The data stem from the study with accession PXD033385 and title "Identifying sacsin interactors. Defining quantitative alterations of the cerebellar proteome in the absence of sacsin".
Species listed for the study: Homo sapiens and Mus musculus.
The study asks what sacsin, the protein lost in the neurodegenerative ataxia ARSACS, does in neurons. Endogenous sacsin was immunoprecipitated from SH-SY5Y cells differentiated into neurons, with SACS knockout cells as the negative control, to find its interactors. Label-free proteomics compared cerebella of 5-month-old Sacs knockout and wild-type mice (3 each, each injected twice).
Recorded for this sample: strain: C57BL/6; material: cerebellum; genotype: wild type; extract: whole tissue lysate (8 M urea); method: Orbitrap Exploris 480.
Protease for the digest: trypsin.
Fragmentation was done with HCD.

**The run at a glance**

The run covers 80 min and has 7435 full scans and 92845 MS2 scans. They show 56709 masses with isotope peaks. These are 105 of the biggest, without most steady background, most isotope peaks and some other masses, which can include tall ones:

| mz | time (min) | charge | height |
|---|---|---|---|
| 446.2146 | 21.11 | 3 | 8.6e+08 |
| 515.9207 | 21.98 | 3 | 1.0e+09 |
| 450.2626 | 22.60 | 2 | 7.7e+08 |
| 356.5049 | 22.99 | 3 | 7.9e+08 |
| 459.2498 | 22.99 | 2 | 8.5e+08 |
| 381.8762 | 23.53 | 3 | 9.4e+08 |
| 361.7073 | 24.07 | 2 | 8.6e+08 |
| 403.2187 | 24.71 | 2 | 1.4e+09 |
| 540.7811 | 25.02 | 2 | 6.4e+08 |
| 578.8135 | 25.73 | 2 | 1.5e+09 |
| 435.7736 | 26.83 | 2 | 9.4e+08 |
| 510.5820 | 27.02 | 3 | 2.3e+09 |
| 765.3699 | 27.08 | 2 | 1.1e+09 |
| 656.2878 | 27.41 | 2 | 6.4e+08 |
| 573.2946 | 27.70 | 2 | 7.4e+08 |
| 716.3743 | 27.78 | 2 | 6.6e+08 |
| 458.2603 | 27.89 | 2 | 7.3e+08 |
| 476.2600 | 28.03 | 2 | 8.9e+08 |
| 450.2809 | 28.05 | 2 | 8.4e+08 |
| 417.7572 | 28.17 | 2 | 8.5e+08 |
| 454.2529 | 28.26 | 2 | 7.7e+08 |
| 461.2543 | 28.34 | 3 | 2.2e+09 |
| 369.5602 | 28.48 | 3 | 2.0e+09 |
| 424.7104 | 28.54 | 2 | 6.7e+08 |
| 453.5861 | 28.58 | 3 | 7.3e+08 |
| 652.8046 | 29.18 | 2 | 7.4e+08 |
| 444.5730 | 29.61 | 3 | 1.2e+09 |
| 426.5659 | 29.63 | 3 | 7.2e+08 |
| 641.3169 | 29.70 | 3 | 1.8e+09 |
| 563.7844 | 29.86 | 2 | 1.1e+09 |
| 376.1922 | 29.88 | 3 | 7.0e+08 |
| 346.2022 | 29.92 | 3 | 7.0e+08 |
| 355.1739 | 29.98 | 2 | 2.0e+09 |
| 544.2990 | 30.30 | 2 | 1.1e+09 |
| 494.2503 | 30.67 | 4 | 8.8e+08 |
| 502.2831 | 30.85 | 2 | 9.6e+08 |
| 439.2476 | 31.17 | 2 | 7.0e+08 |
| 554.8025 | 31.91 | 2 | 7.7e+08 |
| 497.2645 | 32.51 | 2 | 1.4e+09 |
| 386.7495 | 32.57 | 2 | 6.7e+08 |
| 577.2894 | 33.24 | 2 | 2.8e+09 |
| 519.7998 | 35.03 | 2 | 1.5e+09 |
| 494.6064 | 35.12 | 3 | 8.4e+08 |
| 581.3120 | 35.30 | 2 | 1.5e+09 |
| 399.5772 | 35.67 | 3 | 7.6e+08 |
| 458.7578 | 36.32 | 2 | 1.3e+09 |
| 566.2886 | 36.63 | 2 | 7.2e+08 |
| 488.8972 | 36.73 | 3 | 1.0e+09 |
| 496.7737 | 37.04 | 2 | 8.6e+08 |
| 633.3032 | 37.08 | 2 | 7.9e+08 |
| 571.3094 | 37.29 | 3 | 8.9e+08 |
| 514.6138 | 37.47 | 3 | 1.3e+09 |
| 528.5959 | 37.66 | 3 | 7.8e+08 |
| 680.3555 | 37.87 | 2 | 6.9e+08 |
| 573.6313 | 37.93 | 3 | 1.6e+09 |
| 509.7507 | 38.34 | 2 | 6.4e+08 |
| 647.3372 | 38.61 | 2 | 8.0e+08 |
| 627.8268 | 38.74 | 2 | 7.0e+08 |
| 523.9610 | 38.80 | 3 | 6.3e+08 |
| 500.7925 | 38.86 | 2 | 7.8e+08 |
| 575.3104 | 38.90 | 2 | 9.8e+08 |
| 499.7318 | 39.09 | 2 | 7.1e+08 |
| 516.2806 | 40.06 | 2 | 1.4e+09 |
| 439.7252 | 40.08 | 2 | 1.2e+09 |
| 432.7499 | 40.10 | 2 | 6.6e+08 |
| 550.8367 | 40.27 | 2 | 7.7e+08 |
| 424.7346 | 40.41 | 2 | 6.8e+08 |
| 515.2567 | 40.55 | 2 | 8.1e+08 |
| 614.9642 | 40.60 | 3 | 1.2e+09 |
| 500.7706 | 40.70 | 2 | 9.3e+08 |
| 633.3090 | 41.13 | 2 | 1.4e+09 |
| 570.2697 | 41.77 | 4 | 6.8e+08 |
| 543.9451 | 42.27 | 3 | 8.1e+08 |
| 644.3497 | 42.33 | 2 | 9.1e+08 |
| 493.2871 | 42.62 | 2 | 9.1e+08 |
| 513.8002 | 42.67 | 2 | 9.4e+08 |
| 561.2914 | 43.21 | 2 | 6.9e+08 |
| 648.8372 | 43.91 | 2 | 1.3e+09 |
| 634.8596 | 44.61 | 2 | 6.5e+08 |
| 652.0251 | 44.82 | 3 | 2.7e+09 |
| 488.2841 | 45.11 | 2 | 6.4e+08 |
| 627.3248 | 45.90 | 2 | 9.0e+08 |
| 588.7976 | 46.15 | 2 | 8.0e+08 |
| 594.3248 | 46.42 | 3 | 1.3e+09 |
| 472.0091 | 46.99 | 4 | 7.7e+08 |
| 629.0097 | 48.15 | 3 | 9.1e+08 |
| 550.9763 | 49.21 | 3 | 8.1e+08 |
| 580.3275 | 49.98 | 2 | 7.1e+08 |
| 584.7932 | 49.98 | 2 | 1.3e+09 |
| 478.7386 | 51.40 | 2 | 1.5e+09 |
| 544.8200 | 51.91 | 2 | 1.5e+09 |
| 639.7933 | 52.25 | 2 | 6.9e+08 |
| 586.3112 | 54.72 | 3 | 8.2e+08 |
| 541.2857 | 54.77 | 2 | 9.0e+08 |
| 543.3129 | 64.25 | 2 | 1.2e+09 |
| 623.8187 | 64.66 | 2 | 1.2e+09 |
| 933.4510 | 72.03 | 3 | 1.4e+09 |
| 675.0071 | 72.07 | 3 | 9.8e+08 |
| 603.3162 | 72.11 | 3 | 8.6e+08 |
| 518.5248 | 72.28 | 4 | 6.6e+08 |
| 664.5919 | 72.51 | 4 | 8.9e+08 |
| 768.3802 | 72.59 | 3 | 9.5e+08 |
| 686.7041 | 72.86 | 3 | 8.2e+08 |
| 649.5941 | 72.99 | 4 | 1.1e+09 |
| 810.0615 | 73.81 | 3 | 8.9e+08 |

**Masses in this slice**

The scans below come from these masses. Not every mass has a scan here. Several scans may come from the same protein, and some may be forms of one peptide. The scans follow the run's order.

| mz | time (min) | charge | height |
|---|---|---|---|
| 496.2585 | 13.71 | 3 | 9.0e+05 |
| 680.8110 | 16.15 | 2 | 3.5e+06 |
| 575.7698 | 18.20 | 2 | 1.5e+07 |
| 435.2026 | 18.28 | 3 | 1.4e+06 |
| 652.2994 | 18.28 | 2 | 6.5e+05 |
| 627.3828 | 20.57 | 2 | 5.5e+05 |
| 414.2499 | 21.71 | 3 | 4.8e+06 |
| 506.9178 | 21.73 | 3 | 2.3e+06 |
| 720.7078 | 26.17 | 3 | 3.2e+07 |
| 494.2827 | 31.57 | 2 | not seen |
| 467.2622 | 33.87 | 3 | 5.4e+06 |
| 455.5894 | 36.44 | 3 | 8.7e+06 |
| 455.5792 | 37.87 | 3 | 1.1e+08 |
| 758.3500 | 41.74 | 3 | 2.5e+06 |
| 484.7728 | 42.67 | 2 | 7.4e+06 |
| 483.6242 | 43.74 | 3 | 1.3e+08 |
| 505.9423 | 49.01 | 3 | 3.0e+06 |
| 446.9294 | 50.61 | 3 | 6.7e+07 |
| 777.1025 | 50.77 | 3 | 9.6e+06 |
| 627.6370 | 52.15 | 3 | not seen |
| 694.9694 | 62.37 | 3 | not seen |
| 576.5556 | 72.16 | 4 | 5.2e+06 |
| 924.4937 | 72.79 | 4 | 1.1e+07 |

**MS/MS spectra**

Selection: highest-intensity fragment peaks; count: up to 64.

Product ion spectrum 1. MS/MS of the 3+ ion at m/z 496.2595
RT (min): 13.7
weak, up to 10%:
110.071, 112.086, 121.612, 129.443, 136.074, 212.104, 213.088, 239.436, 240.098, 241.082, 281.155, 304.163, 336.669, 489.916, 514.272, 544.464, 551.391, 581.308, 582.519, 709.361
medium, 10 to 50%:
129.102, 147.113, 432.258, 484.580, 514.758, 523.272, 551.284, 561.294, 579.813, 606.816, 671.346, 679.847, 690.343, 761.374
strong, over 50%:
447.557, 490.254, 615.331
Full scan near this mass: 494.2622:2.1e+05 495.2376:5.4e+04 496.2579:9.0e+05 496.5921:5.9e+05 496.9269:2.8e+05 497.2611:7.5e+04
Sequence: QEALRQAEEERK, firm, 99%
Protein: Complexin-1 (Cplx1, P63040)
Interpreted peaks: 112.09 -> immonium R-NH3; 129.10 -> y1-H2O; 147.11 -> y1; 240.10 -> b2-H2O; 241.08 -> b2-NH3; 281.16 -> y4^2+; 336.67 -> y5-H2O^2+; 432.26 -> y3; 490.25 -> p-H2O^3+; 514.27 -> y8-H2O^2+; 514.76 -> y8-NH3^2+; 523.27 -> y8^2+; 561.29 -> y4; 579.81 -> y9^2+; 581.31 -> b5-NH3; 606.82 -> y10-NH3^2+; 615.33 -> y10^2+; 671.35 -> y11-NH3^2+; 679.85 -> y11^2+; 690.34 -> y5; 709.36 -> b6-NH3; 761.37 -> y6

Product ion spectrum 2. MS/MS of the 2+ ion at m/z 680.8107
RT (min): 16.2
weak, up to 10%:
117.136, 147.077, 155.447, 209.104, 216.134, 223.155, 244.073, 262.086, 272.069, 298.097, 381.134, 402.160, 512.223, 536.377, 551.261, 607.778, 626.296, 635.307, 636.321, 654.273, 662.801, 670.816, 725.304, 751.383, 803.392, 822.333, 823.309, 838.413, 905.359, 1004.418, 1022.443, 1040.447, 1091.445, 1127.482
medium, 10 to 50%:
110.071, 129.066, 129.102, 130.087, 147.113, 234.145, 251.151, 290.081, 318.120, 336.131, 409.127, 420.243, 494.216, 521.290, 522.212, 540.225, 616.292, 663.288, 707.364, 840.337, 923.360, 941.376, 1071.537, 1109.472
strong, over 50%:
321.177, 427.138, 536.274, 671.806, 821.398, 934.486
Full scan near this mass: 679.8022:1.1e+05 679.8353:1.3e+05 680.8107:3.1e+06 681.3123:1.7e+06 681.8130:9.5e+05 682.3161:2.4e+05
Sequence: EC(cam)HLNADTVSSK, firm, 99%
Protein: AP-2 complex subunit beta (Ap2b1, Q9DBG3)
Interpreted peaks: 110.07 -> immonium H; 129.10 -> y1-H2O; 130.09 -> y1-NH3; 147.11 -> y1; 216.13 -> y2-H2O; 223.16 -> internal HL-CO; 234.15 -> y2; 251.15 -> internal HL; 262.09 -> a2; 272.07 -> b2-H2O; 290.08 -> b2; 298.10 -> internal C(cam)H; 321.18 -> y3; 402.16 -> internal NADT; 409.13 -> b3-H2O; 420.24 -> y4; 427.14 -> b3; 521.29 -> y5; 522.21 -> b4-H2O; 536.27 -> y10^2+; 540.23 -> b4; 607.78 -> y11-NH3^2+; 616.29 -> y11^2+; 636.32 -> y6; 654.27 -> b5; 671.81 -> p-H2O^2+; 707.36 -> y7; 725.30 -> b6; 803.39 -> y8-H2O; 821.40 -> y8; 823.31 -> b7-NH3; 840.34 -> b7; 923.36 -> b8-H2O; 934.49 -> y9; 941.38 -> b8; 1022.44 -> b9-H2O; 1040.45 -> b9; 1071.54 -> y10; 1109.47 -> b10-H2O; 1127.48 -> b10

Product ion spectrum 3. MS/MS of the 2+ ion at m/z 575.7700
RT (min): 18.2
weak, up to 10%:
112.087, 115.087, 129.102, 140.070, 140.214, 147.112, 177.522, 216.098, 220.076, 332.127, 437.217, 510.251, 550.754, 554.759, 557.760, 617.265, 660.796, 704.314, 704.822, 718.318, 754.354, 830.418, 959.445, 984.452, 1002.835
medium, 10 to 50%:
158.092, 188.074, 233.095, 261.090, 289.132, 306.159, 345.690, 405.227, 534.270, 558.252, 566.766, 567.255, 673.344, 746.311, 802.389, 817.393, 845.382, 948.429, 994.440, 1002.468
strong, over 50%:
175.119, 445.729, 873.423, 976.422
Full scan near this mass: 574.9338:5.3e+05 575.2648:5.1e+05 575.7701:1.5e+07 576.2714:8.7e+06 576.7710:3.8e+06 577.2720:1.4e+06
Sequence: MEAEREVMR, firm, 99%
Protein: Complexin-1 (Cplx1, P63040)
Interpreted peaks: 112.09 -> immonium R-NH3; 158.09 -> y1-NH3; 175.12 -> y1; 233.10 -> a2; 261.09 -> b2; 289.13 -> y2-NH3; 306.16 -> y2; 332.13 -> b3; 345.69 -> y5^2+; 405.23 -> y3; 437.22 -> y7-NH3^2+; 445.73 -> y7^2+; 510.25 -> y8^2+; 534.27 -> y4; 566.77 -> p-H2O^2+; 567.26 -> p-NH3^2+; 617.27 -> b5; 673.34 -> y5-NH3; 718.32 -> a6; 746.31 -> b6; 802.39 -> y6-NH3; 845.38 -> b7; 873.42 -> y7-NH3; 948.43 -> a8; 976.42 -> b8; 1002.47 -> y8-NH3

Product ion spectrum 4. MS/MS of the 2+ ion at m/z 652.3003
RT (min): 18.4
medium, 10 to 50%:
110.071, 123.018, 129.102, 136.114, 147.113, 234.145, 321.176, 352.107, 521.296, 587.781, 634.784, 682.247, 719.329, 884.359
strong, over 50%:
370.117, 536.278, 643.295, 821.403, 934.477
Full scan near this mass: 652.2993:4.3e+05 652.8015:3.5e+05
Against scan 2, this peptide measures about 57.02 Da lighter. Recurring here: scan 2's y1, y2, y3, y5, y8, y9 and y10^2+. Moved by the same mass, divided by the ion's charge: scan 2's b3 to 370.12, b8 to 884.36, y11^2+ to 587.78.
Sequence: ECHLNADTVSSK, firm, 99%
Protein: AP-2 complex subunit beta (Ap2b1, Q9DBG3)
Interpreted peaks: 110.07 -> immonium H; 129.10 -> y1-H2O; 147.11 -> y1; 234.15 -> y2; 321.18 -> y3; 352.11 -> b3-H2O; 370.12 -> b3; 521.30 -> y5; 536.28 -> y10^2+; 587.78 -> y11^2+; 643.30 -> p-H2O^2+; 821.40 -> y8; 884.36 -> b8; 934.48 -> y9

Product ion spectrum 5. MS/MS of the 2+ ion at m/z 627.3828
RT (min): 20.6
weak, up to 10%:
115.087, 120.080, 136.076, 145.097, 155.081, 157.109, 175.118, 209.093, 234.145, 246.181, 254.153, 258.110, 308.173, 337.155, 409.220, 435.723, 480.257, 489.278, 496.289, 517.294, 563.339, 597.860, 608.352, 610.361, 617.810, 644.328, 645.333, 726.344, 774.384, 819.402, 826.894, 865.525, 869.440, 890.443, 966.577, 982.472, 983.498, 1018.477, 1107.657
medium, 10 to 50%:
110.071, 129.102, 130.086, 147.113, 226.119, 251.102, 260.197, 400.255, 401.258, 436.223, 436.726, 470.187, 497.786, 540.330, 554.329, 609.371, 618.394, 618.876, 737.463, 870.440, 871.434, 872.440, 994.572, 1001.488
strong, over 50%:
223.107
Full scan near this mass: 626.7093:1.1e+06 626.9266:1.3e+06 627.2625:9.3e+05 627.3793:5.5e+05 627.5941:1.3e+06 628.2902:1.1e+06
Sequence: RPEILKQEIK, firm, 99%
Protein: AP-2 complex subunit beta (Ap2b1, Q9DBG3)
Interpreted peaks: 129.10 -> y1-H2O; 130.09 -> y1-NH3; 147.11 -> y1; 260.20 -> y2; 489.28 -> b8-NH3^2+; 496.29 -> b4; 497.79 -> b8^2+; 517.29 -> y4; 540.33 -> y9-H2O^2+; 554.33 -> b9^2+; 609.37 -> b5; 618.88 -> p-NH3^2+; 737.46 -> b6; 865.53 -> b7; 966.58 -> a8; 994.57 -> b8; 1107.66 -> b9

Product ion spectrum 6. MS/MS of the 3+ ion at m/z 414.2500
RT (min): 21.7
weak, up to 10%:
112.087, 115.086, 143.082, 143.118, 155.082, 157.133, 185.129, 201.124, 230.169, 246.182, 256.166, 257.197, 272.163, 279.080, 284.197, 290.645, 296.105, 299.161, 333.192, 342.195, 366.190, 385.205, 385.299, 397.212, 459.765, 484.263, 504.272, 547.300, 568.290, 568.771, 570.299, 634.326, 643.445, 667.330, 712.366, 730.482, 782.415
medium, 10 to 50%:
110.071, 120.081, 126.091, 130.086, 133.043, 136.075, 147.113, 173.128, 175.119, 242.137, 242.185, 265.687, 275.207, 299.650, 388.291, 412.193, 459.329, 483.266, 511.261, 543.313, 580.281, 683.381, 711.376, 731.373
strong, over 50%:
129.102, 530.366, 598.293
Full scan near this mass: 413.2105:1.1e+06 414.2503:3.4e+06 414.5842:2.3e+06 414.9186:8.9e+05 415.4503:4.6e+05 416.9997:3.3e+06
Sequence: ERS(-h2o)GVSLAALKK, tentative, 45% / E(-h2o)RSGVSLAALKK, speculative, 35% / other, speculative, 20%
The doubt is over which residue is modified.
Protein: Histone H1.3 (H1-3, P43277) (or a close relative)
Interpreted peaks, taking the likeliest candidate: 112.09 -> immonium R-NH3; 115.09 -> internal AA-CO; 129.10 -> y1-H2O; 130.09 -> y1-NH3; 143.08 -> internal AA; 147.11 -> y1; 157.13 -> internal LA-CO; 173.13 -> internal SL-CO; 185.13 -> internal LA; 201.12 -> internal SL; 230.17 -> y4^2+; 242.19 -> internal LK; 256.17 -> internal LAA; 257.20 -> y2-H2O; 265.69 -> y5^2+; 272.16 -> internal SLA; 275.21 -> y2; 290.65 -> b6-H2O^2+; 299.65 -> b6^2+; 388.29 -> y3; 412.19 -> b4; 459.33 -> y4; 483.27 -> a5; 511.26 -> b5; 530.37 -> y5; 570.30 -> a6; 580.28 -> b6-H2O; 598.29 -> b6; 643.45 -> y6; 683.38 -> a7; 711.38 -> b7; 730.48 -> y7; 782.42 -> b8

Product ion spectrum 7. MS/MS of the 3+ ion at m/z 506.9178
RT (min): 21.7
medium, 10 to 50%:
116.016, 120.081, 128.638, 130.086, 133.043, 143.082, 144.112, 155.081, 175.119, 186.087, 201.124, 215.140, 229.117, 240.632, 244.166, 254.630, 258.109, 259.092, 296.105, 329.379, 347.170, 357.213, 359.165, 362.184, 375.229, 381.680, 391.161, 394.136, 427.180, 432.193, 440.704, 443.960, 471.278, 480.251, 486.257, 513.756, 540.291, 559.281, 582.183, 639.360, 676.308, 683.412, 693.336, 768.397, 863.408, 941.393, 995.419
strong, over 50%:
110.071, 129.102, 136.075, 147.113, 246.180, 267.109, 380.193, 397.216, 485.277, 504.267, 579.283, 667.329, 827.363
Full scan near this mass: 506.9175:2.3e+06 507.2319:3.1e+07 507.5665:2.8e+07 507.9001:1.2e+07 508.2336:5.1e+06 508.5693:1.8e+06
Sequence: HELQANC(cam)YEKVK, firm, 98%
Protein: a variant or close relative of Cofilin-1 (Cfl1, P18760)
Interpreted peaks: 110.07 -> immonium H; 129.10 -> y1-H2O; 130.09 -> y1-NH3; 133.04 -> immonium C(cam); 136.08 -> immonium Y; 147.11 -> y1; 246.18 -> y2; 254.63 -> b4^2+; 267.11 -> b2; 347.17 -> b6^2+; 357.21 -> internal EKV; 362.18 -> b3-H2O; 380.19 -> b3; 579.28 -> b5; 676.31 -> b6-NH3; 693.34 -> b6

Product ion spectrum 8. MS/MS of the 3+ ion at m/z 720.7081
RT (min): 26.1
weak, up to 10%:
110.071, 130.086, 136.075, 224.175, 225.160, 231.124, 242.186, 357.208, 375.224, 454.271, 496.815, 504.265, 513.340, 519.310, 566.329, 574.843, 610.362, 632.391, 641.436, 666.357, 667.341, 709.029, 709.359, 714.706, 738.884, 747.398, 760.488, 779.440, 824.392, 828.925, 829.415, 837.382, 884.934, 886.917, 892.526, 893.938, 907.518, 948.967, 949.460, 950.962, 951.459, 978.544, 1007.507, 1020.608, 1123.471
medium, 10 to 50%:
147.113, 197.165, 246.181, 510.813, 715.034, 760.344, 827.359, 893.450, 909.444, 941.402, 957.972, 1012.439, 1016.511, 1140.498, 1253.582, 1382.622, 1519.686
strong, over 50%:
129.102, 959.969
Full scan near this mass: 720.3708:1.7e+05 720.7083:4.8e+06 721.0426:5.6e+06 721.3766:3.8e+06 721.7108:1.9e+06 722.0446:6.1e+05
Sequence: KLTGIKHELQANC(cam)YEEVK, firm, 99%
Protein: Cofilin-1 (Cfl1, P18760)
Interpreted peaks: 110.07 -> immonium H; 129.10 -> y1-H2O; 130.09 -> y1-NH3; 136.08 -> immonium Y; 147.11 -> y1; 224.18 -> b2-H2O; 225.16 -> b2-NH3; 242.19 -> b2; 246.18 -> y2; 375.22 -> y3; 454.27 -> b8^2+; 504.27 -> y4; 510.81 -> b9^2+; 513.34 -> b5; 566.33 -> b10-NH3^2+; 574.84 -> b10^2+; 610.36 -> b11^2+; 641.44 -> b6; 714.71 -> p-H2O^3+; 715.03 -> p-NH3^3+; 738.88 -> b13-NH3^2+; 747.40 -> b13^2+; 760.34 -> y12^2+; 760.49 -> b7-H2O; 824.39 -> y13^2+; 827.36 -> y6; 828.93 -> b14^2+; 884.93 -> b15-NH3^2+; 893.45 -> b15^2+; 909.44 -> y15^2+; 941.40 -> y7; 948.97 -> b16-H2O^2+; 949.46 -> b16-NH3^2+; 950.96 -> y16-H2O^2+; 951.46 -> y16-NH3^2+; 957.97 -> b16^2+; 959.97 -> y16^2+; 1007.51 -> b17^2+; 1012.44 -> y8; 1016.51 -> y17^2+; 1123.47 -> y9-NH3; 1140.50 -> y9; 1253.58 -> y10; 1382.62 -> y11; 1519.69 -> y12

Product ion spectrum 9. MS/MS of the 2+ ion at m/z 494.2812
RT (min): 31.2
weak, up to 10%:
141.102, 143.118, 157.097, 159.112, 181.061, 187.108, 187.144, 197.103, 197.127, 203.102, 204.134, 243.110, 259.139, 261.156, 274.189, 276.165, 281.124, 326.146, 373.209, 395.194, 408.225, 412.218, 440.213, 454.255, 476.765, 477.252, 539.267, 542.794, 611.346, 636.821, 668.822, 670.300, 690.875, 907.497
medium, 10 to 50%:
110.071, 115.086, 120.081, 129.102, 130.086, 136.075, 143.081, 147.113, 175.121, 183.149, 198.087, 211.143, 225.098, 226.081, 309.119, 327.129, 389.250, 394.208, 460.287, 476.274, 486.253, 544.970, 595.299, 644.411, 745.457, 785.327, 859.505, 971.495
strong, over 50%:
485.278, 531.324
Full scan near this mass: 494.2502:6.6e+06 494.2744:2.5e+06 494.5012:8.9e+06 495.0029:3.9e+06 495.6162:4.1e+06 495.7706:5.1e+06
Sequence: QNTLAALTR, firm, 99%
Protein: Adenylate cyclase type 8 (Adcy8, P97490)
Interpreted peaks: 115.09 -> internal AA-CO; 143.08 -> internal AA; 175.12 -> y1; 225.10 -> b2-H2O; 226.08 -> b2-NH3; 243.11 -> b2; 259.14 -> y2-NH3; 276.17 -> y2; 326.15 -> b3-H2O; 327.13 -> b3-NH3; 389.25 -> y3; 440.21 -> b4-NH3; 460.29 -> y4; 485.28 -> p-H2O^2+; 531.32 -> y5; 644.41 -> y6; 745.46 -> y7; 859.51 -> y8
Probably mixed in: TTDMMFGGK (2+, m/z 494.22): 147.11 -> y1; 203.10 -> b2; 204.13 -> y2; 261.16 -> y3; 408.23 -> y4; 539.27 -> y5; 785.33 -> y7

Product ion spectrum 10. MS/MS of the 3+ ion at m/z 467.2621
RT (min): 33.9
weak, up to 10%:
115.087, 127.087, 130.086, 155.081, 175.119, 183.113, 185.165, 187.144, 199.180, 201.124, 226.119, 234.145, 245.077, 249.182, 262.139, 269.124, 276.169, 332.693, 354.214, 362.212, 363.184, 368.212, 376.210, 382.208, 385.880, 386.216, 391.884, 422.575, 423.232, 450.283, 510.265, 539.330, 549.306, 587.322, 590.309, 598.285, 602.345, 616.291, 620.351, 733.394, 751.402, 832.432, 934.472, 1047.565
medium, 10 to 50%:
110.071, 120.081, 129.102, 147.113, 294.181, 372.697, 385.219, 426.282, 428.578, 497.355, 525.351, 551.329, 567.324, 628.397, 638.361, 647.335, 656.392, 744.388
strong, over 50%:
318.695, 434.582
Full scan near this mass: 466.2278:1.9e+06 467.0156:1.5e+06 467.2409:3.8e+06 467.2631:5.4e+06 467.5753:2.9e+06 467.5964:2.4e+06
Sequence: GRIVVMPGGGITDK, firm, 99%
Protein: Copper homeostasis protein cutC homolog (Cutc, Q9D8X1)
Interpreted peaks: 129.10 -> y1-H2O; 130.09 -> y1-NH3; 147.11 -> y1; 262.14 -> y2; 269.12 -> internal PGGG; 363.18 -> y3; 372.70 -> y8^2+; 382.21 -> internal PGGGI; 426.28 -> b4; 497.36 -> a5; 525.35 -> b5; 590.31 -> y6; 628.40 -> a6; 647.34 -> y7; 656.39 -> b6; 744.39 -> y8

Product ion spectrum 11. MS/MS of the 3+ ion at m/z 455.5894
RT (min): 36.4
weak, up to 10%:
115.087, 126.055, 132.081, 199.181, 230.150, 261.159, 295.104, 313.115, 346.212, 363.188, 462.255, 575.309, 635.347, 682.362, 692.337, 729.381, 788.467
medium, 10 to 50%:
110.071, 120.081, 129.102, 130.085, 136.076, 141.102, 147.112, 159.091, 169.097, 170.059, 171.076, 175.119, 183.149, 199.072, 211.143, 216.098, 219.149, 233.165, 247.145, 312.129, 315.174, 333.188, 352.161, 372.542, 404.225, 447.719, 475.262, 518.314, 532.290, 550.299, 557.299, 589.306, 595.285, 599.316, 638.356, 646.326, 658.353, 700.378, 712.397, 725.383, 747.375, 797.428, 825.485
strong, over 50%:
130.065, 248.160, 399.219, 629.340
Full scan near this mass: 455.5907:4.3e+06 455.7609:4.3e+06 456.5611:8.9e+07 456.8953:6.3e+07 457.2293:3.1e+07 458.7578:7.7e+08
Sequence: QSNPLLIHVDTK, firm, 99%
Protein: Prolyl endopeptidase (Prep, Q9QUR6)
Interpreted peaks: 110.07 -> immonium H; 129.10 -> y1-H2O; 130.09 -> y1-NH3; 147.11 -> y1; 199.07 -> b2-NH3; 216.10 -> b2; 230.15 -> y2-H2O; 248.16 -> y2; 312.13 -> b3-H2O; 313.12 -> b3-NH3; 352.16 -> internal HVD; 363.19 -> y3; 462.26 -> y4; 518.31 -> y9^2+; 550.30 -> b10-H2O^2+; 599.32 -> y5; 635.35 -> b6-H2O; 712.40 -> y6; 825.49 -> y7
Probably mixed in: VFTSWTGGGAAASR (3+, m/z 456.56): 175.12 -> y1; 247.15 -> b2; 333.19 -> y3; 404.23 -> y4; 475.26 -> y5; 589.31 -> y7; 646.33 -> y8; 747.38 -> y9

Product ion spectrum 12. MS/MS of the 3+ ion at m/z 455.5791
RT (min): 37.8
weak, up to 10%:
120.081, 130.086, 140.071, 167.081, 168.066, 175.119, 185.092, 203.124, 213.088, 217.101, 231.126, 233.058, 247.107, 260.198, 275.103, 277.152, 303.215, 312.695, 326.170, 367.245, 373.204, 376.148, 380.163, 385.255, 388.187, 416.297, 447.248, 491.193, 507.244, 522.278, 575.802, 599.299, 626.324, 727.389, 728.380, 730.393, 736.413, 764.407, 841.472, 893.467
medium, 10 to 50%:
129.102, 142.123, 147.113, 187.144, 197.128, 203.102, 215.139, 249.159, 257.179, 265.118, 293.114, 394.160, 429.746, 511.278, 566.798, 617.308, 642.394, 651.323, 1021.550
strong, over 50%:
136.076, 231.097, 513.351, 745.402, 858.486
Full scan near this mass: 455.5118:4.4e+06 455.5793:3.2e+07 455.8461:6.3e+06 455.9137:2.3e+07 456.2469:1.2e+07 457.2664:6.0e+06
Sequence: ITEYLCEPLRK, firm, 99%
Protein: AP-2 complex subunit beta (Ap2b1, Q9DBG3) (or a close relative)
Interpreted peaks: 129.10 -> y1-H2O; 130.09 -> y1-NH3; 136.08 -> immonium Y; 147.11 -> y1; 187.14 -> a2; 197.13 -> b2-H2O; 203.10 -> internal TE-CO; 213.09 -> internal TE-H2O; 215.14 -> b2; 217.10 -> internal LC; 231.10 -> internal TE; 233.06 -> internal CE; 249.16 -> internal YL-CO; 257.18 -> y4^2+; 265.12 -> internal EY-CO; 275.10 -> internal EY-H2O; 277.15 -> internal YL; 293.11 -> internal EY; 303.22 -> y2; 312.70 -> y5-H2O^2+; 326.17 -> b3-H2O; 367.25 -> internal PLR; 373.20 -> y6^2+; 376.15 -> internal TEY-H2O; 380.16 -> internal YLC; 394.16 -> internal TEY; 416.30 -> y3; 429.75 -> y7^2+; 507.24 -> b4; 511.28 -> y8^2+; 513.35 -> y4; 566.80 -> y9-H2O^2+; 575.80 -> y9^2+; 626.32 -> y10^2+; 642.39 -> y5; 727.39 -> y6-H2O; 728.38 -> y6-NH3; 745.40 -> y6; 858.49 -> y7; 1021.55 -> y8

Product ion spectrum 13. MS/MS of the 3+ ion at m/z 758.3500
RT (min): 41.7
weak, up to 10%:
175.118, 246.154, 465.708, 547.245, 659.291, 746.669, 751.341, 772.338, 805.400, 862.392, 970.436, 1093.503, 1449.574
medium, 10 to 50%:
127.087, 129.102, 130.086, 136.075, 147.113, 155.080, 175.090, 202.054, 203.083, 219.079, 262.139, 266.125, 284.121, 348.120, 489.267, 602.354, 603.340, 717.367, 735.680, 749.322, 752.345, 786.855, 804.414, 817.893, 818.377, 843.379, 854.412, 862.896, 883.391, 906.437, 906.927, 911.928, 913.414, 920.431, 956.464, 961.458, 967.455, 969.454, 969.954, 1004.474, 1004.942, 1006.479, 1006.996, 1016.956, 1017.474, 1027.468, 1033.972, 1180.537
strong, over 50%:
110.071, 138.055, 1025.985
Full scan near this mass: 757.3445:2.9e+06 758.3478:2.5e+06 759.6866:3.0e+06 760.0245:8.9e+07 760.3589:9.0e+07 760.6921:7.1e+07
Sequence: HQLEMPGHYSHLAAFYEDK, firm, 99%
Protein: DENN domain-containing protein 11 (Dennd11, Q3UHG7)
Interpreted peaks: 110.07 -> immonium H; 129.10 -> y1-H2O; 130.09 -> y1-NH3; 136.08 -> immonium Y; 147.11 -> y1; 262.14 -> y2; 266.13 -> b2; 465.71 -> b8^2+; 547.25 -> b9^2+; 659.29 -> b11^2+; 751.34 -> b13^2+; 752.35 -> p-H2O^3+; 772.34 -> y6; 817.89 -> y14^2+; 843.38 -> y7; 883.39 -> y15^2+; 913.41 -> b8-NH3; 956.46 -> y8; 1004.47 -> y17^2+; 1006.48 -> b17^2+; 1093.50 -> b9; 1180.54 -> b10

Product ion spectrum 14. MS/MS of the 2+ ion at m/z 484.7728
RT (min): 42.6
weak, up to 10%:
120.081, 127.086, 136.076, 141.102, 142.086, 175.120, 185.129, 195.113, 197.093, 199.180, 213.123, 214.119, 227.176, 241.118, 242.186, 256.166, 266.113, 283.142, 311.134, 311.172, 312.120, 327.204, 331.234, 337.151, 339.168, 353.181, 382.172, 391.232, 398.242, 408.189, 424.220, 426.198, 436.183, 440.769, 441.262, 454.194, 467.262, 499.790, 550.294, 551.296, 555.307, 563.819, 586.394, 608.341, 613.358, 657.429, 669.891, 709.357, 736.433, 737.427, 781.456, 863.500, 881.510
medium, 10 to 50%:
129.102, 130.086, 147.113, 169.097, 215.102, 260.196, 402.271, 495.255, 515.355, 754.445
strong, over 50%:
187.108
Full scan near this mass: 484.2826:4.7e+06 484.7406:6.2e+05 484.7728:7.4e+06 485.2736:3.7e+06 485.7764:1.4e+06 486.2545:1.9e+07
Sequence: DVN(-nh3)AAIAAIK, good, 90%
Protein: Tubulin alpha-4A chain (Tuba4a, P68368)
Interpreted peaks: 129.10 -> y1-H2O; 130.09 -> y1-NH3; 147.11 -> y1; 185.13 -> internal AI; 187.11 -> a2; 197.09 -> b2-H2O; 215.10 -> b2; 242.19 -> y2-H2O; 256.17 -> internal AAI; 260.20 -> y2; 312.12 -> b3; 327.20 -> internal AAIA; 331.23 -> y3; 339.17 -> internal VN(-nh3)AA; 353.18 -> internal N(-nh3)AAI; 402.27 -> y4; 426.20 -> a5; 436.18 -> b5-H2O; 454.19 -> b5; 515.36 -> y5; 586.39 -> y6; 657.43 -> y7; 709.36 -> b8; 754.45 -> y8

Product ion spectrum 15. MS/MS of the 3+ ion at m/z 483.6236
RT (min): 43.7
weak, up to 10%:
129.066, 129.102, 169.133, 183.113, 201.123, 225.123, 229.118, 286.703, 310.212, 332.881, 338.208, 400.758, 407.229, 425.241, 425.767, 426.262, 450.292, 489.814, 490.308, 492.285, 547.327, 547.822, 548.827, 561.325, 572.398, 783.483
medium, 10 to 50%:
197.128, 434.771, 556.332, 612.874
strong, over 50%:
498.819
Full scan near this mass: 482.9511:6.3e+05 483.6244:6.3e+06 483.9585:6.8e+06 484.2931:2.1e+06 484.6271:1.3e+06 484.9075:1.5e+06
Sequence: (pyro)-EIIDPVLDRIRK, fair, 75% / other, speculative, 25%
Protein: Tubulin alpha-4A chain (Tuba4a, P68368), if the peptide is right
Interpreted peaks: 129.10 -> y1-H2O; 197.13 -> a2; 201.12 -> internal ID-CO; 225.12 -> b2; 229.12 -> internal ID; 286.70 -> y4^2+; 310.21 -> a3; 338.21 -> b3; 400.76 -> y6^2+; 425.24 -> internal IDPV; 450.29 -> y7^2+; 489.81 -> y8-H2O^2+; 490.31 -> y8-NH3^2+; 498.82 -> y8^2+; 547.33 -> y9-H2O^2+; 547.82 -> y9-NH3^2+; 556.33 -> y9^2+; 572.40 -> y4; 612.87 -> y10^2+; 783.48 -> y6-NH3

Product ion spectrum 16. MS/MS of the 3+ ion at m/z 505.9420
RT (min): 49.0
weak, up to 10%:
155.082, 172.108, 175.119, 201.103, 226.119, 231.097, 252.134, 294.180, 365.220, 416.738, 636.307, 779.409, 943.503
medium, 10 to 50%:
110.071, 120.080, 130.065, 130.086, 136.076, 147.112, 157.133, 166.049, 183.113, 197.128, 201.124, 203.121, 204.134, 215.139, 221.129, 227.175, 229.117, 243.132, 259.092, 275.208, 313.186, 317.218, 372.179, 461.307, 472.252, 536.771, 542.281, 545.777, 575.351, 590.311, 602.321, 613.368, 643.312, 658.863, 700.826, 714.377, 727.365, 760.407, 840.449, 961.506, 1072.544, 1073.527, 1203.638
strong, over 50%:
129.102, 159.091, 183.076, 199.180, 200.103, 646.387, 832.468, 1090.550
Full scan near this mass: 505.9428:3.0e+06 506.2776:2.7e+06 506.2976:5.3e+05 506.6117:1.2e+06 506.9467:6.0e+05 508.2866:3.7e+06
Sequence: AQLIEEWANSVKK, firm, 99%
Protein: Neuroserpin (Serpini1, O35684)
Interpreted peaks: 129.10 -> y1-H2O; 130.09 -> y1-NH3; 147.11 -> y1; 159.09 -> immonium W; 172.11 -> a2; 183.08 -> b2-NH3; 199.18 -> internal LI-CO; 200.10 -> b2; 215.14 -> internal IE-CO; 227.18 -> internal LI; 231.10 -> internal EE-CO; 243.13 -> internal IE; 259.09 -> internal EE; 275.21 -> y2; 313.19 -> b3; 372.18 -> internal IEE; 416.74 -> y7^2+; 461.31 -> y4; 472.25 -> y8-H2O^2+; 536.77 -> y9-H2O^2+; 545.78 -> y9^2+; 575.35 -> y5; 602.32 -> y10^2+; 646.39 -> y6; 658.86 -> y11^2+; 714.38 -> y12-NH3^2+; 832.47 -> y7; 943.50 -> y8-H2O; 961.51 -> y8; 1072.54 -> y9-H2O; 1073.53 -> y9-NH3; 1090.55 -> y9; 1203.64 -> y10

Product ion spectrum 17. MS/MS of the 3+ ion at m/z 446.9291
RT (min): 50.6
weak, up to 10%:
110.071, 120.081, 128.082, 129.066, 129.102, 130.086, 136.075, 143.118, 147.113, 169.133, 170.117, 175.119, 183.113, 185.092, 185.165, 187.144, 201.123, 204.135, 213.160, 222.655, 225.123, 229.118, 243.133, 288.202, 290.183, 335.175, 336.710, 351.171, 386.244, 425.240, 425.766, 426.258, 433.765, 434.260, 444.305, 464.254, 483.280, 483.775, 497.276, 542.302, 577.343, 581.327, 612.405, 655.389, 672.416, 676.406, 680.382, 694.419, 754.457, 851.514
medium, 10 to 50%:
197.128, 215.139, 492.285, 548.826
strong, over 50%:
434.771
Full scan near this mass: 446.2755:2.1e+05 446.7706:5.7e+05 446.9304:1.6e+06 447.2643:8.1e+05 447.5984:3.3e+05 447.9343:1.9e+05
Sequence: EIIDPVLDRIR, firm, 99%
Protein: Tubulin alpha-4A chain (Tuba4a, P68368)
Interpreted peaks: 169.13 -> internal PV-CO; 175.12 -> y1; 185.17 -> internal VL-CO; 197.13 -> internal PV; 201.12 -> internal ID-CO; 213.16 -> internal VL; 215.14 -> a2; 222.66 -> y3^2+; 225.12 -> b2-H2O; 229.12 -> internal ID; 243.13 -> b2; 288.20 -> y2; 336.71 -> y5^2+; 386.24 -> y6^2+; 425.24 -> internal IDPV; 425.77 -> y7-H2O^2+; 426.26 -> y7-NH3^2+; 434.77 -> y7^2+; 444.31 -> y3; 483.28 -> y8-H2O^2+; 483.78 -> y8-NH3^2+; 492.29 -> y8^2+; 542.30 -> y4-NH3; 548.83 -> y9^2+; 655.39 -> y5-NH3; 672.42 -> y5; 694.42 -> internal PVLDRI; 754.46 -> y6-NH3; 851.51 -> y7-NH3

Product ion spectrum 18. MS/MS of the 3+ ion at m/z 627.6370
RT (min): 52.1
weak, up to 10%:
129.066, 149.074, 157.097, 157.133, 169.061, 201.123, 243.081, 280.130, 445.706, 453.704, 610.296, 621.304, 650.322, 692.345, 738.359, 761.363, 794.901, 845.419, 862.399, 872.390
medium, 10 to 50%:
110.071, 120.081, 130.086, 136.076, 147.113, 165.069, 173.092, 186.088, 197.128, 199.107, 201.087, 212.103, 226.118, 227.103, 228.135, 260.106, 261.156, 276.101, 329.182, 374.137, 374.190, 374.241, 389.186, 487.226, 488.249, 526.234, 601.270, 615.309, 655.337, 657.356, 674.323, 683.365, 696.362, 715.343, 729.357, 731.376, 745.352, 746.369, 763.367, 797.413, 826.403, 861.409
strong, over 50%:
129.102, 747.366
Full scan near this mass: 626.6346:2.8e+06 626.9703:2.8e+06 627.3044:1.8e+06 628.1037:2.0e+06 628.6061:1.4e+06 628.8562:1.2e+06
Sequence: unidentified

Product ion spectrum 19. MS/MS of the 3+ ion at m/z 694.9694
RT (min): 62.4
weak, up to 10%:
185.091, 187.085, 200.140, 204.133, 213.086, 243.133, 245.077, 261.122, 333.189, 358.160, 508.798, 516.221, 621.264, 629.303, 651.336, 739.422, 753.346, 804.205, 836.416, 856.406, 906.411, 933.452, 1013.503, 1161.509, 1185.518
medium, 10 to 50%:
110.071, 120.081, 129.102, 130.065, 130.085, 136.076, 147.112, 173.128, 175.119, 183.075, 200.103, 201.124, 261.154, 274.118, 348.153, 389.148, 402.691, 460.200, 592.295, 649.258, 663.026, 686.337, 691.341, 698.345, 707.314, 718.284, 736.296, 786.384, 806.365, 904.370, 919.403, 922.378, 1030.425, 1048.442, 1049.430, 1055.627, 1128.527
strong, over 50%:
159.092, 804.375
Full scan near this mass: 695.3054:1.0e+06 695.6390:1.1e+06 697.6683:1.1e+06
Sequence: IC(cam)DPYSWLEDPDSEQTK, firm, 99%
Protein: Prolyl endopeptidase (Prep, Q9QUR6)
Interpreted peaks: 129.10 -> y1-H2O; 130.09 -> y1-NH3; 136.08 -> immonium Y; 147.11 -> y1; 159.09 -> immonium W; 185.09 -> internal DP-CO; 213.09 -> internal DP; 243.13 -> internal LE; 245.08 -> internal ED; 261.12 -> internal PY; 274.12 -> b2; 348.15 -> internal PYS; 358.16 -> internal LED; 389.15 -> b3; 402.69 -> y7^2+; 460.20 -> y8^2+; 516.22 -> y9-NH3^2+; 592.30 -> y5; 649.26 -> b5; 707.31 -> y6; 718.28 -> b6-H2O; 736.30 -> b6; 804.38 -> y7; 904.37 -> b7-H2O; 919.40 -> y8; 922.38 -> b7; 1030.43 -> y9-H2O; 1048.44 -> y9; 1161.51 -> y10

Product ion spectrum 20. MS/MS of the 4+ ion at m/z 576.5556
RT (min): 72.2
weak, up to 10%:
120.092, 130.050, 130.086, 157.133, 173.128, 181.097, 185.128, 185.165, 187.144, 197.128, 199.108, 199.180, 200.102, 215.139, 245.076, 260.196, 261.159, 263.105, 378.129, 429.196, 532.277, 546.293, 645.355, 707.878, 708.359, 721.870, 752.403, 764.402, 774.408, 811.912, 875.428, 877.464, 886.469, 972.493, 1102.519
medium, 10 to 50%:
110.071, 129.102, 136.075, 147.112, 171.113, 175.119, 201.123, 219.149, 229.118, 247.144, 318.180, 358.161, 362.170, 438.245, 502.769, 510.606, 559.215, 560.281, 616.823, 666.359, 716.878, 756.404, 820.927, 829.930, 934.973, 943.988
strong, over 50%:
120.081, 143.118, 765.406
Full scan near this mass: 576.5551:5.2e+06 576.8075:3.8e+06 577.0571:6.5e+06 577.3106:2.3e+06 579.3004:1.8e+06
Sequence: AVFVDLEPTVIDEIRNGPYR, firm, 99%
Protein: Tubulin alpha-4A chain (Tuba4a, P68368)
Interpreted peaks: 120.08 -> immonium F; 136.08 -> immonium Y; 143.12 -> a2; 171.11 -> b2; 173.13 -> internal TV-CO; 175.12 -> y1; 181.10 -> internal PT-H2O; 199.11 -> internal PT; 201.12 -> internal TV; 219.15 -> internal VF-CO; 229.12 -> internal DL; 245.08 -> internal DE; 247.14 -> internal VF; 318.18 -> b3; 358.16 -> internal DLE; 362.17 -> internal FVD; 438.25 -> y7^2+; 502.77 -> y8^2+; 510.61 -> y13^3+; 532.28 -> b5; 560.28 -> y9^2+; 616.82 -> y10^2+; 645.36 -> b6; 666.36 -> y11^2+; 707.88 -> y12-H2O^2+; 708.36 -> y12-NH3^2+; 716.88 -> y12^2+; 756.40 -> b7-H2O; 765.41 -> y13^2+; 774.41 -> b7; 820.93 -> y14-H2O^2+; 829.93 -> y14^2+; 877.46 -> y15-H2O^2+; 886.47 -> y15^2+; 943.99 -> y16^2+; 972.49 -> b9; 1102.52 -> y9-NH3

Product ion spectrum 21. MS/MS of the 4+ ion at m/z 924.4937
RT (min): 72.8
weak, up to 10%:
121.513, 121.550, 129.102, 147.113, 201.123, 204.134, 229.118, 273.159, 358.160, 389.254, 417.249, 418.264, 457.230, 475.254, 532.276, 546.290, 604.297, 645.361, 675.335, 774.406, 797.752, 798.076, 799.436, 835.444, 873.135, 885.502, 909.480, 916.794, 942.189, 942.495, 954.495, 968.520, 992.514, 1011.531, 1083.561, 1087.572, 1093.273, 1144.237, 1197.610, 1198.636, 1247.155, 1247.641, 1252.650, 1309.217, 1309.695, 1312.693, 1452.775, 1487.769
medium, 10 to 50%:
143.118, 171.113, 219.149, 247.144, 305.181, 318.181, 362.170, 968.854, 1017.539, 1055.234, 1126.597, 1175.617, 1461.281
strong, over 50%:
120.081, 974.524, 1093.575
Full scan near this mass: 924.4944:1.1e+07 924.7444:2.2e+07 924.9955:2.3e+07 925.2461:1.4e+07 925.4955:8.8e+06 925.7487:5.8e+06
Compared with scan 20, this peptide measures about 1391.75 Da heavier. Recurring here: scan 20's b2, b3, b5, b6 and b7. Moved by the same mass, divided by the ion's charge: scan 20's y8^2+ to 1198.64 (y20^2+ here), y10^2+ to 1312.69 (y22^2+ here), y13^2+ to 1461.28 (y25^2+ here), y13^3+ to 974.52 (y25^3+ here).
Sequence: AVFVDLEPTVIDEIRNGPYRQLFHPEQLITGK, good, 90%
Protein: Tubulin alpha-4A chain (Tuba4a, P68368)
Interpreted peaks: 120.08 -> immonium F; 129.10 -> y1-H2O; 143.12 -> a2; 147.11 -> y1; 171.11 -> b2; 201.12 -> y4-NH3^2+; 204.13 -> y2; 219.15 -> internal VF-CO; 229.12 -> internal DL; 247.14 -> internal VF; 305.18 -> y3; 318.18 -> b3; 358.16 -> internal DLE; 362.17 -> internal FVD; 389.25 -> a4; 417.25 -> b4; 418.26 -> y4; 457.23 -> internal VDLE; 475.25 -> internal FVDL; 532.28 -> b5; 645.36 -> b6; 774.41 -> b7; 799.44 -> y20^3+; 885.50 -> y8; 954.50 -> b9-H2O; 974.52 -> y25^3+; 1017.54 -> y26^3+; 1055.23 -> y27^3+; 1093.58 -> y28^3+; 1126.60 -> y29^3+; 1175.62 -> y30^3+; 1198.64 -> y20^2+; 1247.16 -> y21-H2O^2+; 1247.64 -> y21-NH3^2+; 1312.69 -> y22^2+; 1452.78 -> y25-NH3^2+; 1461.28 -> y25^2+

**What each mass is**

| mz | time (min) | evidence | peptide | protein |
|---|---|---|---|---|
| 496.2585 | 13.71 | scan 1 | QEALRQAEEERK | Cplx1 |
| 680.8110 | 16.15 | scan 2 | EC(cam)HLNADTVSSK | Ap2b1 |
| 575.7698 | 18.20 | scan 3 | MEAEREVMR | Cplx1 |
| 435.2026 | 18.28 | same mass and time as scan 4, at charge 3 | ECHLNADTVSSK | Ap2b1 |
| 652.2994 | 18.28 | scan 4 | ECHLNADTVSSK | Ap2b1 |
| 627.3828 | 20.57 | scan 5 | RPEILKQEIK | Ap2b1 |
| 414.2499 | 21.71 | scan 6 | ERS(-h2o)GVSLAALKK (site uncertain) | H1-3 (or a close relative) |
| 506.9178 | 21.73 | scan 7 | HELQANC(cam)YEKVK | a variant or close relative of Cfl1 |
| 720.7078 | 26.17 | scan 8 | KLTGIKHELQANC(cam)YEEVK | Cfl1 |
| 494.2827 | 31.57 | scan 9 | QNTLAALTR | Adcy8 |
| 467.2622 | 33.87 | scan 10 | GRIVVMPGGGITDK | Cutc |
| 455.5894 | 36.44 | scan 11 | QSNPLLIHVDTK | Prep |
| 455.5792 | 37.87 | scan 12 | ITEYLCEPLRK | Ap2b1 (or a close relative) |
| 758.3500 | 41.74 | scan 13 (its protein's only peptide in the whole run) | HQLEMPGHYSHLAAFYEDK | Dennd11 (rests on one peptide) |
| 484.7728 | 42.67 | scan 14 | DVN(-nh3)AAIAAIK | Tuba4a |
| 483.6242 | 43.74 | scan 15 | (pyro)-EIIDPVLDRIRK (uncertain) | Tuba4a, if the peptide is right |
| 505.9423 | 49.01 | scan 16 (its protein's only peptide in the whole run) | AQLIEEWANSVKK | Serpini1 (rests on one peptide) |
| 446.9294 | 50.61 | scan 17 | EIIDPVLDRIR | Tuba4a |
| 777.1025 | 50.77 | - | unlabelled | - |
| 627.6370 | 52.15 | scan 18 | unlabelled | - |
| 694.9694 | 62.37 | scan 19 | IC(cam)DPYSWLEDPDSEQTK | Prep |
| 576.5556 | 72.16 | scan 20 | AVFVDLEPTVIDEIRNGPYR | Tuba4a |
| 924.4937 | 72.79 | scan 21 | AVFVDLEPTVIDEIRNGPYRQLFHPEQLITGK | Tuba4a |

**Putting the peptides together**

- Scans 1 and 3: 2 peptides of Complexin-1 (Cplx1, P63040). These scans cover residues 38-49 and 55-63 of its 134 residues.
- Scans 2, 4, 5 and 12: 3 peptides of AP-2 complex subunit beta (Ap2b1, Q9DBG3). These scans cover residues 118-128, 313-322 and 856-867 of its 937 residues. 1 of the peptides could also come from a close relative.
- Scans 7 and 8: 2 peptides of Cofilin-1 (Cfl1, P18760) or of its close relatives.
- Scans 11 and 19: 2 peptides of Prolyl endopeptidase (Prep, Q9QUR6). These scans cover residues 24-40 and 666-677 of its 710 residues.
- Scans 14, 17, 20 and 21: 4 peptides of Tubulin alpha-4A chain (Tuba4a, P68368). These scans cover residues 65-96, 113-123 and 327-336 of its 448 residues. Scan 15 may belong here too.